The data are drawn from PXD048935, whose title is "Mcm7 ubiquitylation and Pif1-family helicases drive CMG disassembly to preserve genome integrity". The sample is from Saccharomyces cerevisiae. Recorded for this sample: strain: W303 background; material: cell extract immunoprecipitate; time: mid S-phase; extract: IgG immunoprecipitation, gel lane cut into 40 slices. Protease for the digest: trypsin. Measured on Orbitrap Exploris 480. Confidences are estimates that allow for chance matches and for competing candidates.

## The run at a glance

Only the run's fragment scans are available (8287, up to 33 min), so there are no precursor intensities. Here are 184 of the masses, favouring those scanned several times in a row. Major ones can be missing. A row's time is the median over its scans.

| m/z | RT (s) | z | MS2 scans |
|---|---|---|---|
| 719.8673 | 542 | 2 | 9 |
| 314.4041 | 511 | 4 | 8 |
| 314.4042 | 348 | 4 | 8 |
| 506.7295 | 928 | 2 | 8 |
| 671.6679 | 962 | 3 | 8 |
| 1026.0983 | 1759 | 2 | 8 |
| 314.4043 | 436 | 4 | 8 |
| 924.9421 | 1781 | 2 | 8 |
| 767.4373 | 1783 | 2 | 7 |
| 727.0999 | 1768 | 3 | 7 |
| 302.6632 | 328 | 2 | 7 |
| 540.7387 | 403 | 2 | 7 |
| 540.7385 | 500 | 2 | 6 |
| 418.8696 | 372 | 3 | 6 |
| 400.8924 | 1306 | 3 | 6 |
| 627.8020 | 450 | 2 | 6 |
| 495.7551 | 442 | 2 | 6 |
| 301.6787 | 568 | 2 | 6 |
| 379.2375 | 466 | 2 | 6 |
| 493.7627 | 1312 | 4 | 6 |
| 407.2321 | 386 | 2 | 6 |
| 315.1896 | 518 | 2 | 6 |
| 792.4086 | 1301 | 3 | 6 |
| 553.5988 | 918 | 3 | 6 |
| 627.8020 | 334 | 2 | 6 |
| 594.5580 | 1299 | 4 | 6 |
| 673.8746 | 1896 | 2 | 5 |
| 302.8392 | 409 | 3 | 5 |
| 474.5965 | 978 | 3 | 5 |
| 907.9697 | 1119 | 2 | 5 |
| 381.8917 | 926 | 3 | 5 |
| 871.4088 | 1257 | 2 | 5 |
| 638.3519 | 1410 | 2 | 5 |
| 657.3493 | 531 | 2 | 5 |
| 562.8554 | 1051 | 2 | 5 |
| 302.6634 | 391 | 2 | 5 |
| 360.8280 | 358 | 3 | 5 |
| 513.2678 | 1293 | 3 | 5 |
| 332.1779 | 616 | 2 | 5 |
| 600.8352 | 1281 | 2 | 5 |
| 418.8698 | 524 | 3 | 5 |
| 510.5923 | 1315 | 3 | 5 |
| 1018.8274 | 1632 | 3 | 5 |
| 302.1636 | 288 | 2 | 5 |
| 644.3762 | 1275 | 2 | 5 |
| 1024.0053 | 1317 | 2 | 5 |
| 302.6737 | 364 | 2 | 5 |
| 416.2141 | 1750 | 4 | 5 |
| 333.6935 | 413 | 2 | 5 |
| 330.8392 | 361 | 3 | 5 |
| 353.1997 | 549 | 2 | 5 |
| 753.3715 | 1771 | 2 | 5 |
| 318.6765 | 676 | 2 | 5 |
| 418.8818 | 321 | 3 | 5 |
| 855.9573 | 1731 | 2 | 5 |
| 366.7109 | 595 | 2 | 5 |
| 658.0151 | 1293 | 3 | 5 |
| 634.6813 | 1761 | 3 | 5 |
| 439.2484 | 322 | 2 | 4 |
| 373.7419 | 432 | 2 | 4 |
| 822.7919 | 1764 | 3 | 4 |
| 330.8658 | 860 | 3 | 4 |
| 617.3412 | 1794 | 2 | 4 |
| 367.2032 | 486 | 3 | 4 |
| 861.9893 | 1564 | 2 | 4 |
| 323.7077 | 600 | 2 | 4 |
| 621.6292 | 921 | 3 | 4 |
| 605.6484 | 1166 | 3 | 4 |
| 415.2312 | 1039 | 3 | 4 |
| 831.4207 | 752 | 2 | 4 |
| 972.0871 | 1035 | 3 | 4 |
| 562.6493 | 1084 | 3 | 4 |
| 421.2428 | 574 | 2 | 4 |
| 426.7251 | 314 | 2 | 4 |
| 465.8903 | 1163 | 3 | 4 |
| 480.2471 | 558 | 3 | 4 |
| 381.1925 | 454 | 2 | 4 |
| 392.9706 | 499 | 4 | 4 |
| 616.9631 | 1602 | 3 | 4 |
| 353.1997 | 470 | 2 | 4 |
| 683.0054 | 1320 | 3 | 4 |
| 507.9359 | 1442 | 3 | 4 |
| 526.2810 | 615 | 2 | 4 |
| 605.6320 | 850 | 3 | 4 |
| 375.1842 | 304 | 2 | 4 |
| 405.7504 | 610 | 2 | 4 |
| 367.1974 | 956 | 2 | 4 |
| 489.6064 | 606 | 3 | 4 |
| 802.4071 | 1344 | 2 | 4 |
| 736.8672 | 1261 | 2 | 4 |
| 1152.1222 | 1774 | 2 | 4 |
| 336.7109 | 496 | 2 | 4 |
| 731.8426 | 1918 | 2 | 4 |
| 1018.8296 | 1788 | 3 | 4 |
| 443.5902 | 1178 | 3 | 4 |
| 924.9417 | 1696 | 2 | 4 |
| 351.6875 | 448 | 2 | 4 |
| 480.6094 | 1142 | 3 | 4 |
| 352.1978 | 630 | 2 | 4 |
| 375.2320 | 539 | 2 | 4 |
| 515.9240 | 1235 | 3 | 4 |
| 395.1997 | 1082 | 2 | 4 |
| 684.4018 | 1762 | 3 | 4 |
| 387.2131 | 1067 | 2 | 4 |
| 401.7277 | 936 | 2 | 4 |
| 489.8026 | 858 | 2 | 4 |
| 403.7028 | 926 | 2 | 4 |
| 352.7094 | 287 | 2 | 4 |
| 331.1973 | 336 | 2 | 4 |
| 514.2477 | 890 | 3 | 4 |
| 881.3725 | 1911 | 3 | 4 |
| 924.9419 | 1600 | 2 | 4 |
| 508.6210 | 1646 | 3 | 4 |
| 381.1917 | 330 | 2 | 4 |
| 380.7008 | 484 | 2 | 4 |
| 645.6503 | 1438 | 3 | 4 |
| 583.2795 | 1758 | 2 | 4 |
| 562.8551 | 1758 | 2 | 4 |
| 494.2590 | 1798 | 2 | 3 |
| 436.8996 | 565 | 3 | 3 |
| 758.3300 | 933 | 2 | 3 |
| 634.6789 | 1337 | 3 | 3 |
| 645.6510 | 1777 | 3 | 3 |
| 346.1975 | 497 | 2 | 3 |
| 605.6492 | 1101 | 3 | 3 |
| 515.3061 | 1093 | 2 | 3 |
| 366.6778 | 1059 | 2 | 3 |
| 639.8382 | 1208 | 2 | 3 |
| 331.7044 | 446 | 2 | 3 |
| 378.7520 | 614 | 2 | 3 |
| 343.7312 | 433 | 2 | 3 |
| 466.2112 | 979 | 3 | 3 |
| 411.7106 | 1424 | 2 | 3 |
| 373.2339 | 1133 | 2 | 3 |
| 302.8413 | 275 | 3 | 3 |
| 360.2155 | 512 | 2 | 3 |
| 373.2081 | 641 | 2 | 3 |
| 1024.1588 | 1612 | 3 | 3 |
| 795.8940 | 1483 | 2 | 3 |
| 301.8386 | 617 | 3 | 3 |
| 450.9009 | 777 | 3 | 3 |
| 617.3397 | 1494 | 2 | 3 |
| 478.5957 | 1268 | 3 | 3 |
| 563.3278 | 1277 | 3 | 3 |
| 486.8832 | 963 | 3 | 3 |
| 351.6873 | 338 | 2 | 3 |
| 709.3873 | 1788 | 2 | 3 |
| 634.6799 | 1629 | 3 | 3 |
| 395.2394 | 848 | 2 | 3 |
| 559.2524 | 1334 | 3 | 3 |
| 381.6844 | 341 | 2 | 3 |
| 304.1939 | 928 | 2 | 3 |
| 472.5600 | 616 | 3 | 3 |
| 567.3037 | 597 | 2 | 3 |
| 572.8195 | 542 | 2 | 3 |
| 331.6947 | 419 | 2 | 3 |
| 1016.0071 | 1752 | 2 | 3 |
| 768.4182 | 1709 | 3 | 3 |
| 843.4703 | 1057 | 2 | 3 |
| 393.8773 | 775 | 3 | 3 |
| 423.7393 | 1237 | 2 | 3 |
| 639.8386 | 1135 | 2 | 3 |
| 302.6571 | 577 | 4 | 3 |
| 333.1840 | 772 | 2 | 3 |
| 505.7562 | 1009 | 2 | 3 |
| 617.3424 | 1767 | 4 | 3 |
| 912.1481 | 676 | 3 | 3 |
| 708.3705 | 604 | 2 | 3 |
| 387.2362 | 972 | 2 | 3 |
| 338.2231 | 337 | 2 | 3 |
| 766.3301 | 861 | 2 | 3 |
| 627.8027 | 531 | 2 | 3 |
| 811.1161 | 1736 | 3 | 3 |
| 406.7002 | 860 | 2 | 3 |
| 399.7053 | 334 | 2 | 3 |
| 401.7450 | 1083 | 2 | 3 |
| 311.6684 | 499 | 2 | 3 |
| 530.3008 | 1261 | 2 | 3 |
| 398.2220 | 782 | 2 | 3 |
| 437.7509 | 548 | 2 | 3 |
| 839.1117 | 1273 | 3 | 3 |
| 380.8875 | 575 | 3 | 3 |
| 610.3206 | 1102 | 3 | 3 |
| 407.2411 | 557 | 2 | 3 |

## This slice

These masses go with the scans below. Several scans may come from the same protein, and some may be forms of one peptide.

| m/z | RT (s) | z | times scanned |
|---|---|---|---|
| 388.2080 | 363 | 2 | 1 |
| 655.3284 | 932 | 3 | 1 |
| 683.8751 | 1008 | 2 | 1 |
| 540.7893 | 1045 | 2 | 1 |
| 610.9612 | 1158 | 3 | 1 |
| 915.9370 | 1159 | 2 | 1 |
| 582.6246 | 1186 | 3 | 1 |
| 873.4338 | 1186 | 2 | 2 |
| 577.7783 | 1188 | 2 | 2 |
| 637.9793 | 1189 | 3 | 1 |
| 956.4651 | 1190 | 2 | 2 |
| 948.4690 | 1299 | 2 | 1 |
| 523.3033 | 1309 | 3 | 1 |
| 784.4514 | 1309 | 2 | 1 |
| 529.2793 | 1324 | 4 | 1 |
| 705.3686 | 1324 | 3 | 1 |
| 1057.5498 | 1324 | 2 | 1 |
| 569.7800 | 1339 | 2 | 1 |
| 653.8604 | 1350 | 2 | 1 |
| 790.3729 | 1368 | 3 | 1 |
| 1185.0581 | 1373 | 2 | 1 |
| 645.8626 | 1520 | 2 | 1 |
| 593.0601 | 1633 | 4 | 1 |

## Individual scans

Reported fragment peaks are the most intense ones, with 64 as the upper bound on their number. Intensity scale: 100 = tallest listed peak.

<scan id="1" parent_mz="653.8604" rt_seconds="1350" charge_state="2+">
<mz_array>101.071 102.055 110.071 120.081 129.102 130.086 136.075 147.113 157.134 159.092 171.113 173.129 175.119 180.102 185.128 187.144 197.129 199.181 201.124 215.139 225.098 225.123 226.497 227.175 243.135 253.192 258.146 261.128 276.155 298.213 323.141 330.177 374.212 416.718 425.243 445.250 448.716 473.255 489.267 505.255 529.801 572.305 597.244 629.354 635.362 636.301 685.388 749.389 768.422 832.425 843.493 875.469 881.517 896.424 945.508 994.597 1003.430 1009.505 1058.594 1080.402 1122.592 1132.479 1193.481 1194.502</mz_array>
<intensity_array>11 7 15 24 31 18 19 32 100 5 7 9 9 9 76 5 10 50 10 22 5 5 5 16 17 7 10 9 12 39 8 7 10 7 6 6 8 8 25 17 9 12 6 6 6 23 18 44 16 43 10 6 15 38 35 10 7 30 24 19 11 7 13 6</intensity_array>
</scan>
Putative IDs:
  AILLM[+15.9949]LM[+15.9949]GGVEK | confident
What each peak is:
a2	157.134
b2	185.128
int. IL-CO	199.181
y7	749.389
y8-CH4SO	832.425
b3	298.213
y8	896.424
y9-CH4SO	945.508
y1	147.113
y1-H2O	129.102
y9	1009.505
y5	489.267
y10-CH4SO	1058.594
y6	636.301
y7-CH4SO	685.388
y1-NH3	130.086
y9++	505.255
int. IL	227.175
y6-CH4SO	572.305
y2	276.155
y10	1122.592
y2-H2O	258.146
int. LLM[+15.9949]	374.212
int. LM[+15.9949]	261.128
y8++	448.716
y9-CH4SO++	473.255
imm. E	102.055
y8-CH4SO++	416.718
b8	875.469

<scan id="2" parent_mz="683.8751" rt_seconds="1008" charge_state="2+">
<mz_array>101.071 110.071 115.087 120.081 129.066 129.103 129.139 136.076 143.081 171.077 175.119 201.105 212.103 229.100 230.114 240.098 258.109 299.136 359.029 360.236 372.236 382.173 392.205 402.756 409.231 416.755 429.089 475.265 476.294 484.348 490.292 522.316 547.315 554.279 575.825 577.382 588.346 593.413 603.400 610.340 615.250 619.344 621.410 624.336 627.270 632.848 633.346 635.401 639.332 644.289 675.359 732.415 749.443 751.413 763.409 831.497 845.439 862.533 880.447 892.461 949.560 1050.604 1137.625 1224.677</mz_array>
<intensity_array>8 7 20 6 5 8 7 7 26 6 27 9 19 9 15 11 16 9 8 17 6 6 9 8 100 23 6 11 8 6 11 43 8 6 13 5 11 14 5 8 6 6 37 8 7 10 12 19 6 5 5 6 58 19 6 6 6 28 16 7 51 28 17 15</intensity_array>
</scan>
Putative IDs:
  AASSTSLNILPHR | confident
What each peak is:
y3	409.231
y6	749.443
y8	949.560
y4	522.316
y9	1050.604
y7	862.533
y1	175.119
b2	143.081
a2	115.087
y5	635.401
b3-H2O	212.103
b3	230.114
y11	1224.677
y3-NH3	392.205
b4-H2O	299.136
imm. H	110.071
b9	845.439
y6-NH3	732.415
precursor-NH3++	675.359

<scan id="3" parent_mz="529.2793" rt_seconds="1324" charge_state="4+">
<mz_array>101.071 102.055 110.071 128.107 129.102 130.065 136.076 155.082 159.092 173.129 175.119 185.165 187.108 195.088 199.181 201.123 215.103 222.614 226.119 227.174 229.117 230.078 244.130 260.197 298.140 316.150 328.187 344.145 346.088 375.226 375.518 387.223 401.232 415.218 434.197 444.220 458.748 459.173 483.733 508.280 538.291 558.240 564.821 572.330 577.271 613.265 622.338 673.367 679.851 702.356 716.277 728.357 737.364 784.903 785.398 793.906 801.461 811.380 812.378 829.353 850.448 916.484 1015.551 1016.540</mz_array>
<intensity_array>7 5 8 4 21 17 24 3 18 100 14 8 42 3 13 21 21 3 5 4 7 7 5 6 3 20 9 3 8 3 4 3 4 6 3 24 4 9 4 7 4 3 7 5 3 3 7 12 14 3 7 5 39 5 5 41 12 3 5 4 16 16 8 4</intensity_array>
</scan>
Putative IDs:
  SIDVILDDDLVDKTKPGDR | confident
What each peak is:
a2	173.129
int. DV-CO	187.108
y14++	793.906
y13++	737.364
y4	444.220
int. DV	215.103
b2	201.123
b3	316.150
y8	916.484
y15++	850.448
y1	175.119
y12++	679.851
int. IL-CO	199.181
y6	673.367
y7	801.461
int. IDV	328.187
int. LDDD	459.173
int. DDD	346.088
y9	1015.551
y11++	622.338
y9++	508.280
y10++	564.821
int. ID	229.117
b4	415.218
int. DK	244.130
y14-NH3++	785.398
y13-H2O++	728.357
y14-H2O++	784.903
y7++	401.232
int. IL	227.174
y8++	458.748
a4	387.223
b3-H2O	298.140
int. PG	155.082
y4++	222.614
int. LDD	344.145

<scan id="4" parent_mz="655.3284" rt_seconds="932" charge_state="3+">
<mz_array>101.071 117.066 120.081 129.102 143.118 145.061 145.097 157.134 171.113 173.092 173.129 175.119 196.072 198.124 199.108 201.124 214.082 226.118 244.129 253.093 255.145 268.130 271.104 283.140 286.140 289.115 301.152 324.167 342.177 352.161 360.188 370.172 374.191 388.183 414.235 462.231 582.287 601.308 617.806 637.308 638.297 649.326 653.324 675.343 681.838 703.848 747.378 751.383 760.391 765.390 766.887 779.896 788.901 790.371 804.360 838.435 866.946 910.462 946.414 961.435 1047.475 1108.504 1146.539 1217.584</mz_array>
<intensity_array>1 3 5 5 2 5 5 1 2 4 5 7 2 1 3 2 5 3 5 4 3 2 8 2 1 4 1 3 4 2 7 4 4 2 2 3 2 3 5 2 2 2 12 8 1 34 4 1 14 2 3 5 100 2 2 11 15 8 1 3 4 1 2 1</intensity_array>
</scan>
Putative IDs:
  GSSGVGLTAAVTTDRETGER | confident
What each peak is:
y15++	788.901
y13++	703.848
y17++	866.946
y14++	760.391
y12++	653.324
y16++	838.435
b4-H2O	271.104
y18++	910.462
y1	175.119
a5	360.188
b2	145.061
int. TA-CO	145.097
y15-H2O++	779.896
y11++	617.806
b3-H2O	214.082
int. SGV	244.129
int. VT-CO	173.129
y6++	374.191
int. TA	173.092
y6	747.378
b5-H2O	370.172
y9-NH3	1047.475
b4	289.115
a2	117.066
int. SGV-H2O	226.118
y4	462.231
int. VT	201.124
b5	388.183
y10++	582.287
precursor-H2O+++	649.326
int. GL	171.113
int. GL-CO	143.118
y10-NH3	1146.539
y14-H2O++	751.383
int. SGVG	301.152

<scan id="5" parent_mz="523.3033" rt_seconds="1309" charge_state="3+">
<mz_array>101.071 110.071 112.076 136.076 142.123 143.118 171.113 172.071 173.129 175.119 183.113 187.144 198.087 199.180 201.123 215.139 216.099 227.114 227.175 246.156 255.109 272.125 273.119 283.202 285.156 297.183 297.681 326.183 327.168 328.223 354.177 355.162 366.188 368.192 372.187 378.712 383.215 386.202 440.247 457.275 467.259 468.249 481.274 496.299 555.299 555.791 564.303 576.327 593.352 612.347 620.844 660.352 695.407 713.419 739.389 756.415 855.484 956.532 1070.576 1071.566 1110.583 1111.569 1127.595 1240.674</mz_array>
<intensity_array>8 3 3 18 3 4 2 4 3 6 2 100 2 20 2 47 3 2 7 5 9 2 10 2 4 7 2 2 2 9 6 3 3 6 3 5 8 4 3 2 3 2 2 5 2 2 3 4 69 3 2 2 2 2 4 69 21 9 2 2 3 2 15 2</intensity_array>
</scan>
Putative IDs:
  TLILGNTVYPLHAR | confident
What each peak is:
a2	187.144
y5	593.352
y6	756.415
b2	215.139
y7	855.484
int. LI-CO	199.180
imm. Y	136.076
y10	1127.595
int. GNT	273.119
b3	328.223
y8	956.532
int. GNT-H2O	255.109
y3	383.215
int. LI	227.175
y5++	297.183
y1	175.119
y4	496.299
y6++	378.712
y2	246.156
y5-NH3	576.327
int. GN	172.071
int. LGNT	386.202
y6-NH3	739.389
int. LGN	285.156
int. LG-CO	143.118
imm. H	110.071
int. GNTV	372.187
int. NT	216.099
int. TV-CO	173.129
y3-NH3	366.188
y10++	564.303
y10-NH3++	555.791
int. TV	201.123
int. TV-H2O	183.113
y11++	620.844
b7	713.419
y11	1240.674
int. NT-H2O	198.087
y9	1070.576
int. LG	171.113
b7-H2O	695.407
y10-H2O++	555.299

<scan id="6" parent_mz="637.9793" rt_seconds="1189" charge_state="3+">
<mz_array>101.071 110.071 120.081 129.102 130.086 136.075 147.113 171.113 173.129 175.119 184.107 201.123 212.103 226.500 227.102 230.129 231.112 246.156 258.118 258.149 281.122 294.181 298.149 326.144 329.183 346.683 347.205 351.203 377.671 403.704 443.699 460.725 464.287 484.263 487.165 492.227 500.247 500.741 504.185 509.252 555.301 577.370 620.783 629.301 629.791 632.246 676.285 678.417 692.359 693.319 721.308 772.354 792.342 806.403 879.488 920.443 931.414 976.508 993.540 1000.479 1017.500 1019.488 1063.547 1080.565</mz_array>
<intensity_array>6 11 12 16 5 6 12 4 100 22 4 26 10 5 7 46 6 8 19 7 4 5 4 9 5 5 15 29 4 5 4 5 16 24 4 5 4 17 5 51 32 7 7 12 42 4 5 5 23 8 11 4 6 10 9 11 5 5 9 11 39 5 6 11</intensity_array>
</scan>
Putative IDs:
  SLGAGGM[+15.9949]NQSNSNTLIGFK | confident
What each peak is:
a2	173.129
y3	351.203
b2	201.123
y1-H2O	129.102
y4	464.287
y1	147.113
imm. F	120.081
y10	1080.565
y9	993.540
y8	879.488
y5	577.370
b3	258.149
y10-NH3	1063.547
imm. Q	101.071
y6	678.417
y2	294.181
b4	329.183
y9-NH3	976.508
y1-NH3	130.086

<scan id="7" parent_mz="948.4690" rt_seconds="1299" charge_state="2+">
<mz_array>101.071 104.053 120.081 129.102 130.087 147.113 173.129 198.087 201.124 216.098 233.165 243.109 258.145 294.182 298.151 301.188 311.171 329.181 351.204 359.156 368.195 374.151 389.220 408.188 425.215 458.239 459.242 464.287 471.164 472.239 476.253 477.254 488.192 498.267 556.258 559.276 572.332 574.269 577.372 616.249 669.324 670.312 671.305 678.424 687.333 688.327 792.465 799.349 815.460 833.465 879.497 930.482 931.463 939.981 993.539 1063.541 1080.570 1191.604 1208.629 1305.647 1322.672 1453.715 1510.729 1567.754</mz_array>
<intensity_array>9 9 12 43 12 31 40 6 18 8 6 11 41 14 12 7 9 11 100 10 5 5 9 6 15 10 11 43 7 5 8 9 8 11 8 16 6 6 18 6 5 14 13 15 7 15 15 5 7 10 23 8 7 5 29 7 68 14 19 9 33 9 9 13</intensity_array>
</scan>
Against scan 6, this peptide measures about 15.99 Da lighter. Shared peaks include that scan's y2, y3, y4, y5, y6, y8, y9 and y10.
Putative IDs:
  SLGAGGMNQSNSNTLIGFK | confident
What each peak is:
y3	351.204
y10	1080.570
y1-H2O	129.102
y4	464.287
b3	258.145
a2	173.129
y12	1322.672
y1	147.113
y9	993.539
y8	879.497
y11	1208.629
y5	577.372
b2	201.124
y7	792.465
y6	678.424
b6-H2O	425.215
y2	294.182
y11-NH3	1191.604
y15	1567.754
imm. F	120.081
y1-NH3	130.087
int. NQ	243.109
b4	329.181
imm. Q	101.071
y13	1453.715
y14	1510.729
imm. M	104.053
y12-NH3	1305.647
b4-H2O	311.171
int. QS	216.098
b7-H2O	556.258
a4	301.188
y10-NH3	1063.541
int. QS-H2O	198.087
b7	574.269
b5-H2O	368.195
b9-NH3	799.349
int. MNQ	374.151

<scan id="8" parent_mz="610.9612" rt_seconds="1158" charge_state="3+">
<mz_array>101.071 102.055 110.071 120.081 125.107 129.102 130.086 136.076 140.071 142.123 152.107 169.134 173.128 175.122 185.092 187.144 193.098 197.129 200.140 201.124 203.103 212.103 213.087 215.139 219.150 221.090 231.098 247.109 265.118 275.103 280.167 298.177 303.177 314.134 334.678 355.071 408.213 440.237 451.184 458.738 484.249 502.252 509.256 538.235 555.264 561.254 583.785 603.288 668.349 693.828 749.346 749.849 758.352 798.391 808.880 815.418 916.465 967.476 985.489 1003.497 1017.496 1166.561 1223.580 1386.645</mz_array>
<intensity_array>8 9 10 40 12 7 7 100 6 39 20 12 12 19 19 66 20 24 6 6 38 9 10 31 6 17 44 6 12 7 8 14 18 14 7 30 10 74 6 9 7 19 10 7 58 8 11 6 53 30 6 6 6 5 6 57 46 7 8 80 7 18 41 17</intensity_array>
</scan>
Putative IDs:
  LTTEYGYSTFIDHQR | confident
What each peak is:
imm. Y	136.076
y8	1003.497
y3	440.237
a2	187.144
y4	555.264
y6	815.418
y5	668.349
y7	916.465
int. TE	231.098
y10	1223.580
imm. F	120.081
int. TT	203.103
b2	215.139
y11++	693.828
b2-H2O	197.129
int. TT-H2O	185.092
y1	175.122
y8++	502.252
y9	1166.561
y2	303.177
y11	1386.645
b3-H2O	298.177
y9++	583.785
int. TE-H2O	213.087
y6++	408.213
imm. H	110.071
imm. E	102.055
y7++	458.738
y8-H2O	985.489
imm. Q	101.071
y5++	334.678
y4-NH3	538.235
y12-H2O++ isotope	749.849
int. TEYG	451.184
y12++	758.352
y13++	808.880
y12-H2O++	749.346
y10-H2O++	603.288
y6-NH3	798.391

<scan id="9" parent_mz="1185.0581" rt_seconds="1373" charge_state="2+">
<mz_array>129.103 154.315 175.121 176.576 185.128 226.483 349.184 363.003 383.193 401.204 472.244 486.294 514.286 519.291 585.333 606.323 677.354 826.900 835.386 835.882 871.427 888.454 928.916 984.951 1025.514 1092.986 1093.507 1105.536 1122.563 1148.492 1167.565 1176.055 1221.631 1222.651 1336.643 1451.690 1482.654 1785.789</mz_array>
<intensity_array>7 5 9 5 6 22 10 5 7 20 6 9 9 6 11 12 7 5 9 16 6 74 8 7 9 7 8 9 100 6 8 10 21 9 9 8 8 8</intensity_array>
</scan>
Putative IDs:
  ALTDLADSMDDVPHPNASAVSSR | confident
What each peak is:
y11	1122.563
y9	888.454
y12	1221.631
b4	401.204
y16++ isotope	835.882
y6	606.323
b6	585.333
precursor-H2O++	1176.055
y3	349.184
y13	1336.643
y1	175.121
b5	514.286
y10	1025.514
a5	486.294
y16++	835.386
y11-NH3	1105.536
y14	1451.690
y21++	1092.986
y7	677.354
b4-H2O	383.193
y19++	984.951
b11	1148.492
y5	519.291
y9-NH3	871.427
b2	185.128

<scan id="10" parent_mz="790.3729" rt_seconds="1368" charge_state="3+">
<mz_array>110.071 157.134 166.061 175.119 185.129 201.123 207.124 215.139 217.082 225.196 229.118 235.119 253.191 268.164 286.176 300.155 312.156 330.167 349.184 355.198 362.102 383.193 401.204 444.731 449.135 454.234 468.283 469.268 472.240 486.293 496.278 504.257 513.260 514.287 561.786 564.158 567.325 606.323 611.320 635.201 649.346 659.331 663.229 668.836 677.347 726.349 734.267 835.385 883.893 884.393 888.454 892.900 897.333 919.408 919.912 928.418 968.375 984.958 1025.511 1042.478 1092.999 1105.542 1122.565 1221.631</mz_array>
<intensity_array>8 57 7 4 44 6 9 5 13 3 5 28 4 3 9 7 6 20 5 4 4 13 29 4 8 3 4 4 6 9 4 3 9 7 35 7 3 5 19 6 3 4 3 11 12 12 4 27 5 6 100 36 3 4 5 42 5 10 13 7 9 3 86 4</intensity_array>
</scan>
Same neutral mass as scan 9, in a different charge state and at about the same time. Shared peaks include scan 9's y6, y9, y10, y11, y12, y16++, y19++ and y21++.
Putative IDs:
  ALTDLADSMDDVPHPNASAVSSR | confident
What each peak is:
y9	888.454
y11	1122.565
a2	157.134
b2	185.129
y18++	928.418
y17++	892.900
y11++	561.786
b4	401.204
int. PH	235.119
y16++	835.385
int. LTD	330.167
y12++	611.320
y10	1025.511
int. TD	217.082
b4-H2O	383.193
y14++	726.349
y13++	668.836
y19++	984.958
y10++	513.260
a5	486.293
int. PH-CO	207.124
b3	286.176
y21++	1092.999
int. DSMD	449.135
imm. H	110.071
y20++	1042.478
int. DLA	300.155
b5	514.287
int. DVP	312.156
int. DL-CO	201.123
y17-H2O++ isotope	884.393
y18-NH3++	919.912
y6	606.323
y3	349.184
int. LT	215.139
y17-H2O++	883.893
int. DL	229.118
b5-H2O	496.278
y1	175.119
y12	1221.631
y18-H2O++	919.408
int. MDD	362.102
y9++	444.731
b3-H2O	268.164
y11-NH3	1105.542
y10-H2O++	504.257

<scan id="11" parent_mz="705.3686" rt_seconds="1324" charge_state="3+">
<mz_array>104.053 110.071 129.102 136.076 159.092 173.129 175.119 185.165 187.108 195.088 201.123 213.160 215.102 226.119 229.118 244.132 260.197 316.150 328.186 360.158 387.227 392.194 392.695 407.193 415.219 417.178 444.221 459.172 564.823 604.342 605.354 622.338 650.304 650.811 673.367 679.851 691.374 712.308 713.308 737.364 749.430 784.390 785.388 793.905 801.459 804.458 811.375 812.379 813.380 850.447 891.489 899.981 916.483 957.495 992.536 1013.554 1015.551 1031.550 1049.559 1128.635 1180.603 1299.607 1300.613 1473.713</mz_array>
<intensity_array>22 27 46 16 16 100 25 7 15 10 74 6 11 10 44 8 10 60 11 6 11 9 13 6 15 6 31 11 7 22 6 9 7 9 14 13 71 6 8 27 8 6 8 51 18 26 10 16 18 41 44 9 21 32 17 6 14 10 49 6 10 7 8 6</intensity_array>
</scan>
The same neutral mass as scan 3, in a different charge state and at about the same time. The peaks in common include scan 3's y8, y9, y10++, y11++, y12++, y13++, y14++ and y15++.
Putative IDs:
  SIDVILDDDLVDKTKPGDR | confident
What each peak is:
a2	173.129
b2	201.123
b3	316.150
y14++	793.905
int. ID	229.118
y15++	850.447
y17++	957.495
y4	444.221
y13++	737.364
y1	175.119
y8	916.483
y7	801.459
b4	415.219
int. DV-CO	187.108
y6	673.367
y9	1015.551
y12++	679.851
int. DV	215.102
a4	387.227
int. IDV	328.186
int. LDDD	459.172
b11-H2O	1180.603
y11++	622.338
y16++	899.981
y14-NH3++	785.388
int. VI-CO	185.165
y10++	564.823
int. VI	213.160
y13	1473.713
y10	1128.635

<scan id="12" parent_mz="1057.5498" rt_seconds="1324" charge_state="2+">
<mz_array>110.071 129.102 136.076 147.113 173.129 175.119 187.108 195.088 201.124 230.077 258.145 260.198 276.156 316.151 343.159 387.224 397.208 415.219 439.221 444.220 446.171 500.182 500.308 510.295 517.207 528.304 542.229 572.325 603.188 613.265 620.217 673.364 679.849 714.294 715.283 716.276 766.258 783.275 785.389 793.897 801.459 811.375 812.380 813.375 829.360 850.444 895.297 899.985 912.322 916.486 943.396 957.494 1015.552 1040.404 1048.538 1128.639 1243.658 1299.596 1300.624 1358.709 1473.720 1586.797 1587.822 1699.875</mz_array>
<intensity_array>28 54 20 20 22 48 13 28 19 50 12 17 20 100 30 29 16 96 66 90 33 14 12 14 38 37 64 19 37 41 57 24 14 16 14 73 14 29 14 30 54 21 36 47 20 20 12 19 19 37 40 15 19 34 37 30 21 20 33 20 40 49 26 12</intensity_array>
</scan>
Same neutral mass as scan 11, in a different charge state and at about the same time. Shared peaks include that scan's y8, y9, y10, y12++, y13, y15++, y16++ and y17++.
Putative IDs:
  SIDVILDDDLVDKTKPGDR | confident
What each peak is:
b3	316.151
b4	415.219
y4	444.220
y7	801.459
y14	1586.797
y1	175.119
y13	1473.720
b5	528.304
y8	916.486
y10	1128.639
a4	387.224
y6	673.364
a2	173.129
y11	1243.658
y15++	850.444
b2	201.124
y9	1015.552
y16++	899.985
b4-H2O	397.208
y17++	957.494
b5-H2O	510.295
y12++	679.849
y14-NH3++	785.389
a5	500.308
y15	1699.875

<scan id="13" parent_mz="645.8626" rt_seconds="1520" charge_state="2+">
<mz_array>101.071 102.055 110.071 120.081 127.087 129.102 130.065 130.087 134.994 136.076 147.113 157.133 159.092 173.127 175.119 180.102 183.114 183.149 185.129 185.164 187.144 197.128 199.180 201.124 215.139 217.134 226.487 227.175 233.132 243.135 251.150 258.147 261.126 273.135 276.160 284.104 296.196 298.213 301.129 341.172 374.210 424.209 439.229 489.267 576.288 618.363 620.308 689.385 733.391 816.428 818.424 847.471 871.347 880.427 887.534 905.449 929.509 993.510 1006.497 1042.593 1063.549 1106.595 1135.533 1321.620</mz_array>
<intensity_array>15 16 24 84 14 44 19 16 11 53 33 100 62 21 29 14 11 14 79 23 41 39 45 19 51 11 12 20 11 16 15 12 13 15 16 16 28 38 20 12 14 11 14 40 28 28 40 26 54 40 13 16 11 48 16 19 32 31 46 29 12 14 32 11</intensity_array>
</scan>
Compared with scan 1, the neutral mass is about 16.00 Da lighter. Shared peaks include that scan's b2, b3, y1 and y5. Shifted by that mass: that scan's y6 to 620.308, y7 to 733.391, y8 to 880.427, y9 to 993.510, y10 to 1106.595.
Putative IDs:
  AILLM[+15.9949]LMGGVEK | confident
What each peak is:
a2	157.133
b2	185.129
y7	733.391
y8	880.427
y1-H2O	129.102
y8-CH4SO	816.428
y5	489.267
y6	620.308
b3	298.213
y1	147.113
y9-CH4SO	929.509
y9	993.510
y10-CH4SO	1042.593
imm. E	102.055
y1-NH3	130.087
y10	1106.595
int. LLM[+15.9949]	374.210
y2-H2O	258.147
Likely interfering peptide: LTVWNWETSEIHYTR, charge 3, m/z 645.65; its peaks: y1 175.119, b2 215.139, y3 439.229, y4 576.288, y7 905.449, y8 1006.497, y9 1135.533, y10 1321.620

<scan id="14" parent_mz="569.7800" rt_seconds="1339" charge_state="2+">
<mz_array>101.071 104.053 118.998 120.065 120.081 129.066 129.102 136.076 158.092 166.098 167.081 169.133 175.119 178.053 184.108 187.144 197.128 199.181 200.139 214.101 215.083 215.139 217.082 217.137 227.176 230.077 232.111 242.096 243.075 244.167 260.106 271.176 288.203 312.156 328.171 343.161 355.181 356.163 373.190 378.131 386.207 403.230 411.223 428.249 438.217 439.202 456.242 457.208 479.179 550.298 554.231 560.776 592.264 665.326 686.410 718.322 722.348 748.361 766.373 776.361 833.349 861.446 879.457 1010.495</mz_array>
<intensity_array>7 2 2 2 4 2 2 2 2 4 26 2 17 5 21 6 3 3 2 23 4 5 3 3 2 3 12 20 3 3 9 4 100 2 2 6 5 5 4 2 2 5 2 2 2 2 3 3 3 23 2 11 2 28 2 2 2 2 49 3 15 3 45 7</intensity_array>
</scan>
Putative IDs:
  QMLTDFDIR | confident
What each peak is:
y2	288.203
y6	766.373
y7	879.457
y5	665.326
y4	550.298
b2-H2O	242.096
y1	175.119
b7-H2O	833.349
a2	232.111
precursor-H2O++	560.776
b2	260.106
a1	101.071
y8	1010.495
int. LT-CO	187.144
b3-H2O	355.181
int. LT	215.139
y3	403.230
b3-NH3	356.163
b3	373.190
imm. F	120.081
y2-NH3	271.176
b4-NH3	457.208
y7-H2O	861.446
int. TDFD	479.179
int. LT-H2O	197.128
int. TD	217.082
y1-NH3	158.092
y6-H2O	748.361
imm. M	104.053
int. DFD	378.131
b6-H2O	718.322
y3-NH3	386.207

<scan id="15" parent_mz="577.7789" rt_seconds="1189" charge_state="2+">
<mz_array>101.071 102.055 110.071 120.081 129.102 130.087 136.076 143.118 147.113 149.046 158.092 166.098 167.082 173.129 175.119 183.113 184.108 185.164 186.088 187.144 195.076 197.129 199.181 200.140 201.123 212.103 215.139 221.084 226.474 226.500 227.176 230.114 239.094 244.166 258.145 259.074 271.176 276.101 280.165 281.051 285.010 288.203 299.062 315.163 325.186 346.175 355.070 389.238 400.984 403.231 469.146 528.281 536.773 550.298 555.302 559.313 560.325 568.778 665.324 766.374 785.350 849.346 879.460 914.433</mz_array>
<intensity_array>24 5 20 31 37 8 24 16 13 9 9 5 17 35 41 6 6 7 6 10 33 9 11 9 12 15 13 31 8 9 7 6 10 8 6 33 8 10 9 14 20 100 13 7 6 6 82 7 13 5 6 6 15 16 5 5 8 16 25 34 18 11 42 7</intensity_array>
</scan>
Relative to scan 14, the neutral mass is about 16.00 Da heavier. Shared peaks include that scan's y1, y2, y3, y4, y5, y6 and y7. Moved by the same mass: scan 14's b2 to 276.101.
Putative IDs:
  QM[+15.9949]LTDFDIR | confident
What each peak is:
y2	288.203
y7	879.460
y1	175.119
y6	766.374
b2-NH3	259.074
imm. F	120.081
y5	665.324
a1	101.071
precursor-H2O++	568.778
y4	550.298
b2-CH4SO	212.103
b7-H2O	849.346
b2	276.101
y1-NH3	158.092
y2-NH3	271.176
b3-CH4SO	325.186
y3	403.231

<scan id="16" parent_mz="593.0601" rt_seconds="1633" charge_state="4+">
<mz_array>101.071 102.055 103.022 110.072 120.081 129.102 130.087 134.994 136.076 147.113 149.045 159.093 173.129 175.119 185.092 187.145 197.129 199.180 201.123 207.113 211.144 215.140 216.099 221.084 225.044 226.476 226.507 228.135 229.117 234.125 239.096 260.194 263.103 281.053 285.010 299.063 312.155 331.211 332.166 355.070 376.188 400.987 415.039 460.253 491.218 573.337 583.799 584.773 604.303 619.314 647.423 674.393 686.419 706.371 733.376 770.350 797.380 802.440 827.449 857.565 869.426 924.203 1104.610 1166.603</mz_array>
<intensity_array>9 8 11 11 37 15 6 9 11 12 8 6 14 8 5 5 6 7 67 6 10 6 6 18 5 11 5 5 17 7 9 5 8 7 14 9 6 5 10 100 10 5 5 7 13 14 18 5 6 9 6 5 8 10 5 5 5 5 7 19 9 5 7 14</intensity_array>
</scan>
Putative IDs:
  DIFDILSQSLAPSIYGHDHIK | confident
What each peak is:
a2	201.123
imm. F	120.081
y10++	583.799
b2	229.117
y1-H2O	129.102
y10	1166.603
b4	491.218
y1	147.113
imm. Y	136.076
imm. H	110.072
b3	376.188
y6	706.371
imm. Q	101.071
y7	869.426
y11++	619.314
b5	604.303
y1-NH3	130.087
y2	260.194

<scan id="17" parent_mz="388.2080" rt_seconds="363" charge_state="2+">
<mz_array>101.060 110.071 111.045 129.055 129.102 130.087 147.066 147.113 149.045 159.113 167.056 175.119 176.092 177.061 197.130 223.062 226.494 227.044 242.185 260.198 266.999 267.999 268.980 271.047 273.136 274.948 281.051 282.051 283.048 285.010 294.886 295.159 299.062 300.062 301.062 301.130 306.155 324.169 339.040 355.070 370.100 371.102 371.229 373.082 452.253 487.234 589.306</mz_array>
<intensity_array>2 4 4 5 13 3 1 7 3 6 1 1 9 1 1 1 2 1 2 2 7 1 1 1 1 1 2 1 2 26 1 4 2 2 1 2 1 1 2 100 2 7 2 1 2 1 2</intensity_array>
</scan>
Putative IDs:
  SVHYAAK | probable
What each peak is:
y1-H2O	129.102
y1	147.113
a2	159.113
imm. H	110.071
y5++	295.159
y1-NH3	130.087
y5	589.306
y4	452.253
b3-H2O	306.155
b4	487.234
b3	324.169

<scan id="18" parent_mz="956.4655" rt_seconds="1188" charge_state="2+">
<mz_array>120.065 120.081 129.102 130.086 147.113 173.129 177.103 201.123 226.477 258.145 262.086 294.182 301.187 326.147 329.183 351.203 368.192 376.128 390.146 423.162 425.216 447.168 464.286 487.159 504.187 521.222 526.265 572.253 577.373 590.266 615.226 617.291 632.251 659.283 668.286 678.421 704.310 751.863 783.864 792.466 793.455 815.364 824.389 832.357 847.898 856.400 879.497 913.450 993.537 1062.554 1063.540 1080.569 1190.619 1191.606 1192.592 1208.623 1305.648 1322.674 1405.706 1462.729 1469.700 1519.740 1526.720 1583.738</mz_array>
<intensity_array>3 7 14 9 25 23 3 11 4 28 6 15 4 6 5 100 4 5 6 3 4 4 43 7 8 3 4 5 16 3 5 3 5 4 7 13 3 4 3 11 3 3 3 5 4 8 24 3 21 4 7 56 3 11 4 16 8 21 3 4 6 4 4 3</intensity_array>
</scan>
Same neutral mass as scan 6, in a different charge state and at about the same time. The peaks in common include scan 6's y2, y3, y4, y5, y6, y8, y9 and y10.
Putative IDs:
  SLGAGGM[+15.9949]NQSNSNTLIGFK | confident
What each peak is:
y3	351.203
y10	1080.569
y4	464.286
b3	258.145
y1	147.113
y8	879.497
a2	173.129
y12	1322.674
y9	993.537
y11	1208.623
y5	577.373
y2	294.182
y1-H2O	129.102
y6	678.421
b2	201.123
y7	792.466
y11-NH3	1191.606
y1-NH3	130.086
y17++	856.400
y12-NH3	1305.648
y10-NH3	1063.540
imm. F	120.081
int. M[+15.9949]NQ	390.146
int. M[+15.9949]N	262.086
y13	1469.700
b9	832.357
b7-H2O	572.253
int. GGM[+15.9949]N	376.128
b4	329.183
b6-H2O	425.216
int. GM[+15.9949]NQ	447.168
y14	1526.720
y14-CH4SO	1462.729
y17-NH3++	847.898
y10-H2O	1062.554
a4	301.187
b7-CH4SO	526.265
b5-H2O	368.192
y15	1583.738
b7	590.266
b8	704.310
y15-NH3++	783.864
y13-CH4SO	1405.706
y11-H2O	1190.619

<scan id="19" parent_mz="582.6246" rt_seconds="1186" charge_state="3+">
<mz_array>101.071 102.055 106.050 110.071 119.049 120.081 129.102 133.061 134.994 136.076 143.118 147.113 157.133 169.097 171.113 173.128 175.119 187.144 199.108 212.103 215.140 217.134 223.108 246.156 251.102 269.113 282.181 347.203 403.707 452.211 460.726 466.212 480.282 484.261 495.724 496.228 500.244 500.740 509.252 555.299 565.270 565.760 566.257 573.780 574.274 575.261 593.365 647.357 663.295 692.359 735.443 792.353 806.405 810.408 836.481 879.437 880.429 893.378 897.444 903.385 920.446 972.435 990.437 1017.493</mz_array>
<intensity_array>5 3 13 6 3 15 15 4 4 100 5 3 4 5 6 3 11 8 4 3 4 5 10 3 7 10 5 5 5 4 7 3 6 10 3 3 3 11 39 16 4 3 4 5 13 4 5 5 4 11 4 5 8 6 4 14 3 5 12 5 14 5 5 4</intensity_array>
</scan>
Putative IDs:
  IPTPAIYPTEDTEGNK | probable
What each peak is:
imm. Y	136.076
y1-H2O	129.102
b5	480.282
y9-H2O	972.435
int. PAI	282.181
y8	893.378
b6	593.365
y9	990.437
y6	663.295
y1	147.113
imm. E	102.055
y9++ isotope	496.228
y9++	495.724

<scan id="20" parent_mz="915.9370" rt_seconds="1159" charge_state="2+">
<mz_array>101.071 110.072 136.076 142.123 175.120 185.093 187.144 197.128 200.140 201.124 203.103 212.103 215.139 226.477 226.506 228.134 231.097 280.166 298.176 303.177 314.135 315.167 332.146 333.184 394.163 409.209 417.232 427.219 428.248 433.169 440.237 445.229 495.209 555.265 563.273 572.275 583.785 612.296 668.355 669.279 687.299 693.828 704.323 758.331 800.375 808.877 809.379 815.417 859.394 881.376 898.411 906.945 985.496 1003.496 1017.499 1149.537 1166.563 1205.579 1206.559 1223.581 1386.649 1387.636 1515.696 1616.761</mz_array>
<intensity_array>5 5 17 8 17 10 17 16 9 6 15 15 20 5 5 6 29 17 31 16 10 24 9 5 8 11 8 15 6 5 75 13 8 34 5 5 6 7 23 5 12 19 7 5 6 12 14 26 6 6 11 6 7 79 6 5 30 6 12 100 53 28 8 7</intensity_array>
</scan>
The same neutral mass as scan 8, in a different charge state and at about the same time. The peaks in common include scan 8's y6, y8, y9, y9++, y10, y11, y11++ and y13++.
Putative IDs:
  LTTEYGYSTFIDHQR | confident
What each peak is:
y10	1223.581
y8	1003.496
y3	440.237
y11	1386.649
y4	555.265
b3-H2O	298.176
y9	1166.563
int. TE	231.097
y6	815.417
y5	668.355
b2	215.139
y11++	693.828
y1	175.120
imm. Y	136.076
a2	187.144
b2-H2O	197.128
y2	303.177
b4-H2O	427.219
int. TT	203.103
y13++ isotope	809.379
b4	445.229
y13++	808.877
y10-NH3	1206.559
int. TTE-H2O	314.135
int. TT-H2O	185.093
int. TTE	332.146
y12	1515.696
int. TEY	394.163
int. TTEY	495.209
y10++	612.296
y8-H2O	985.496
y13	1616.761
precursor-H2O++	906.945
y9++	583.785
y10-H2O	1205.579
y14++	859.394
imm. Q	101.071
y9-NH3	1149.537
imm. H	110.072

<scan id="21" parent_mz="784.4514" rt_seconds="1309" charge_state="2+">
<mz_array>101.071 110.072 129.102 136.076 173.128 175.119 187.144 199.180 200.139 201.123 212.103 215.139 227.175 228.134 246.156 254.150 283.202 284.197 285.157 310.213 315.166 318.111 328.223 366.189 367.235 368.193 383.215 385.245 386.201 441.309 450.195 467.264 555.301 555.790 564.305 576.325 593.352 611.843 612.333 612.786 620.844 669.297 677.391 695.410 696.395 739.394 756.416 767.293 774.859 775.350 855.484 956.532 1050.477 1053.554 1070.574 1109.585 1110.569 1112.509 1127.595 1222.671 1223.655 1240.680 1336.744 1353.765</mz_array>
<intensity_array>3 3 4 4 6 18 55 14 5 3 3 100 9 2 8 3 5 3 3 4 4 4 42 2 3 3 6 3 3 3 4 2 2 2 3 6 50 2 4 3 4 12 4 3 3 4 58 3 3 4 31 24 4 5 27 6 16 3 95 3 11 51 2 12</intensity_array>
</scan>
The same neutral mass as scan 5, in a different charge state and at about the same time. Recurring here: scan 5's y6, y7, y8, y9, y10, y10++, y11 and y11++.
Putative IDs:
  TLILGNTVYPLHAR | confident
What each peak is:
b2	215.139
y10	1127.595
y6	756.416
a2	187.144
y11	1240.680
y5	593.352
b3	328.223
y7	855.484
y9	1070.574
y8	956.532
y1	175.119
y10-NH3	1110.569
int. LI-CO	199.180
y12	1353.765
y11-NH3	1223.655
int. LI	227.175
y2	246.156
y3	383.215
int. TV-CO	173.128
y10-H2O	1109.585
y5-NH3	576.325
y9-NH3	1053.554
y11++	620.844
y11-NH3++	612.333
b3-H2O	310.213
imm. Y	136.076
int. NTV	315.166
y12++	677.391
y6-NH3	739.394
int. TV	201.123
int. LGNT	386.201
int. LGN	285.157
b4	441.309
y11-H2O	1222.671
y10++	564.305
b7-H2O	695.410
int. ILG	284.197
b7-NH3	696.395
imm. H	110.072
y10-H2O++	555.301
y3-NH3	366.189
y12-NH3	1336.744
y11-H2O++	611.843
y10-NH3++	555.790

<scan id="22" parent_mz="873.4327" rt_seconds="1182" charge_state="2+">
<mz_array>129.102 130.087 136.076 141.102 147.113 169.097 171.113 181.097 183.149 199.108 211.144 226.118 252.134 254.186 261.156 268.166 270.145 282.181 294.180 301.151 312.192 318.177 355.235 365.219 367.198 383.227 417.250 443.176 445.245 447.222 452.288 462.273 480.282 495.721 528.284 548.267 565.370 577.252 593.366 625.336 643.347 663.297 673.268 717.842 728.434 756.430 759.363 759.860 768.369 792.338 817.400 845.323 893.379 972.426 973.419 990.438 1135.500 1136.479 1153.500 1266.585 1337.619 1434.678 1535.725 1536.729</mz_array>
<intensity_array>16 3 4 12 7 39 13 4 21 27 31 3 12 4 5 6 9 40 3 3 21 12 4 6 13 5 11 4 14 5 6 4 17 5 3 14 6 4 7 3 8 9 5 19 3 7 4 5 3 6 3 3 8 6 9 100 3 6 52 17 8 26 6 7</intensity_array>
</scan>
The same neutral mass as scan 19, in a different charge state and at about the same time. The peaks in common include scan 19's b5, b6, y1, y6, y8, y9 and y9++.
Putative IDs:
  IPTPAIYPTEDTEGNK | confident
What each peak is:
y9	990.438
y10	1153.500
int. PAI	282.181
int. PA	169.097
b2	211.144
int. PT	199.108
y13	1434.678
b3	312.192
a2	183.149
y13++	717.842
y11	1266.585
b5	480.282
y1-H2O	129.102
int. PAIY	445.245
y5	548.267
int. PTPA	367.198
int. PT-CO	171.113
y3	318.177
int. PA-CO	141.102
int. TPA-H2O	252.134
int. TPA	270.145
y9-NH3	973.419
y6	663.297
int. PTPAIY	643.347
y12	1337.619
y8	893.379
b6	593.366
y1	147.113
y14 isotope	1536.729
b7	756.430
y14	1535.725
y9-H2O	972.426
y7	792.338
a5	452.288
a6	565.370
y10-NH3	1136.479
int. PTEDTE	673.268
int. TPAI	383.227
y14-H2O++ isotope	759.860
y4	447.222
y9++	495.721
y2	261.156
y14-H2O++	759.363
int. PTED	443.176
int. PT-H2O	181.097
imm. Y	136.076
b5-H2O	462.273
y10++	577.252
y10-H2O	1135.500
y1-NH3	130.087
y3-NH3	301.151
a7	728.434
y14++	768.369
b3-H2O	294.180

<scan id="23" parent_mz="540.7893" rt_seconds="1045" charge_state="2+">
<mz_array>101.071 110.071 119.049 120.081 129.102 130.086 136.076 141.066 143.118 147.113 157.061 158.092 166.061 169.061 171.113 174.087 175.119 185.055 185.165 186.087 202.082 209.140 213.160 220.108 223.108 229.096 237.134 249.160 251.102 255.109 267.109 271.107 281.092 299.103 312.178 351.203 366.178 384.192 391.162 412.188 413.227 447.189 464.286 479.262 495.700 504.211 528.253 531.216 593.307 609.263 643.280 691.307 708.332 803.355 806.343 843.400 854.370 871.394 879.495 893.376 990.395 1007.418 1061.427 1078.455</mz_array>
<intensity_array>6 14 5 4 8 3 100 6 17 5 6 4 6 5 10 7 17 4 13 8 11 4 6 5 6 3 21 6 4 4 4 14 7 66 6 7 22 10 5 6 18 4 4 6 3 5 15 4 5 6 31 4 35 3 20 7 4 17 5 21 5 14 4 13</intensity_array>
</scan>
Against scan 7, this peptide measures about 815.36 Da lighter. Recurring here: scan 7's y1, y3, y4 and y8.
Putative IDs:
  SNSNTLIGFK | probable
What each peak is:
b3-H2O	271.107
b2	202.082
y1-H2O	129.102
y3	351.203
a2	174.087
y8	879.495
y1	147.113
y4	464.286
imm. F	120.081
b2-NH3	185.055
y1-NH3	130.086

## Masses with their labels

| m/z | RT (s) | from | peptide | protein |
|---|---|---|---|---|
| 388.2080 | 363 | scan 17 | SVHYAAK | MCM3 |
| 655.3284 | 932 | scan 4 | GSSGVGLTAAVTTDRETGER | MCM3 |
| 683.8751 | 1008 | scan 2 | AASSTSLNILPHR | MCM3 |
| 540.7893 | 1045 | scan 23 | SNSNTLIGFK | MCM3 |
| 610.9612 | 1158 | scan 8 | LTTEYGYSTFIDHQR | MCM3 |
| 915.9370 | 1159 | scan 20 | LTTEYGYSTFIDHQR | MCM3 |
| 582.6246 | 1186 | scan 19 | IPTPAIYPTEDTEGNK | MCM3 |
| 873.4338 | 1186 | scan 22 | IPTPAIYPTEDTEGNK | MCM3 |
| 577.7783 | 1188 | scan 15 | QM[+15.9949]LTDFDIR | MCM3 |
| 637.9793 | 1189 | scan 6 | SLGAGGM[+15.9949]NQSNSNTLIGFK | MCM3 |
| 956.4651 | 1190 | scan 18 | SLGAGGM[+15.9949]NQSNSNTLIGFK | MCM3 |
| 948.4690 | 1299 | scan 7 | SLGAGGMNQSNSNTLIGFK | MCM3 |
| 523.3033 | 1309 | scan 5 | TLILGNTVYPLHAR | MCM3 |
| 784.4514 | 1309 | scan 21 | TLILGNTVYPLHAR | MCM3 |
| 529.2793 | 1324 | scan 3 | SIDVILDDDLVDKTKPGDR | MCM3 |
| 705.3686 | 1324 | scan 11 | SIDVILDDDLVDKTKPGDR | MCM3 |
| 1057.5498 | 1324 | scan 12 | SIDVILDDDLVDKTKPGDR | MCM3 |
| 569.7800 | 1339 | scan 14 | QMLTDFDIR | MCM3 |
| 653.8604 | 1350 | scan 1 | AILLM[+15.9949]LM[+15.9949]GGVEK | MCM3 |
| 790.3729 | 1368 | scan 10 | ALTDLADSMDDVPHPNASAVSSR | MCM3 |
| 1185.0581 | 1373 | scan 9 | ALTDLADSMDDVPHPNASAVSSR | MCM3 |
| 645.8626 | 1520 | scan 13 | AILLM[+15.9949]LMGGVEK | MCM3 |
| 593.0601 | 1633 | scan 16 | DIFDILSQSLAPSIYGHDHIK | MCM3 |

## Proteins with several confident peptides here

- Scans 1, 2, 3, 4, 5, 6, 7, 8, 9, 10, 11, 12, 13, 14, 15, 16, 17, 18, 19, 20, 21, 22 and 23: 13 peptides of DNA replication licensing factor MCM3 (MCM3, P24279). These scans cover residues 83-95, 128-150, 199-205, 225-255, 273-291, 300-332, 340-348, 358-378, 380-391 and 436-455 of its 971 residues.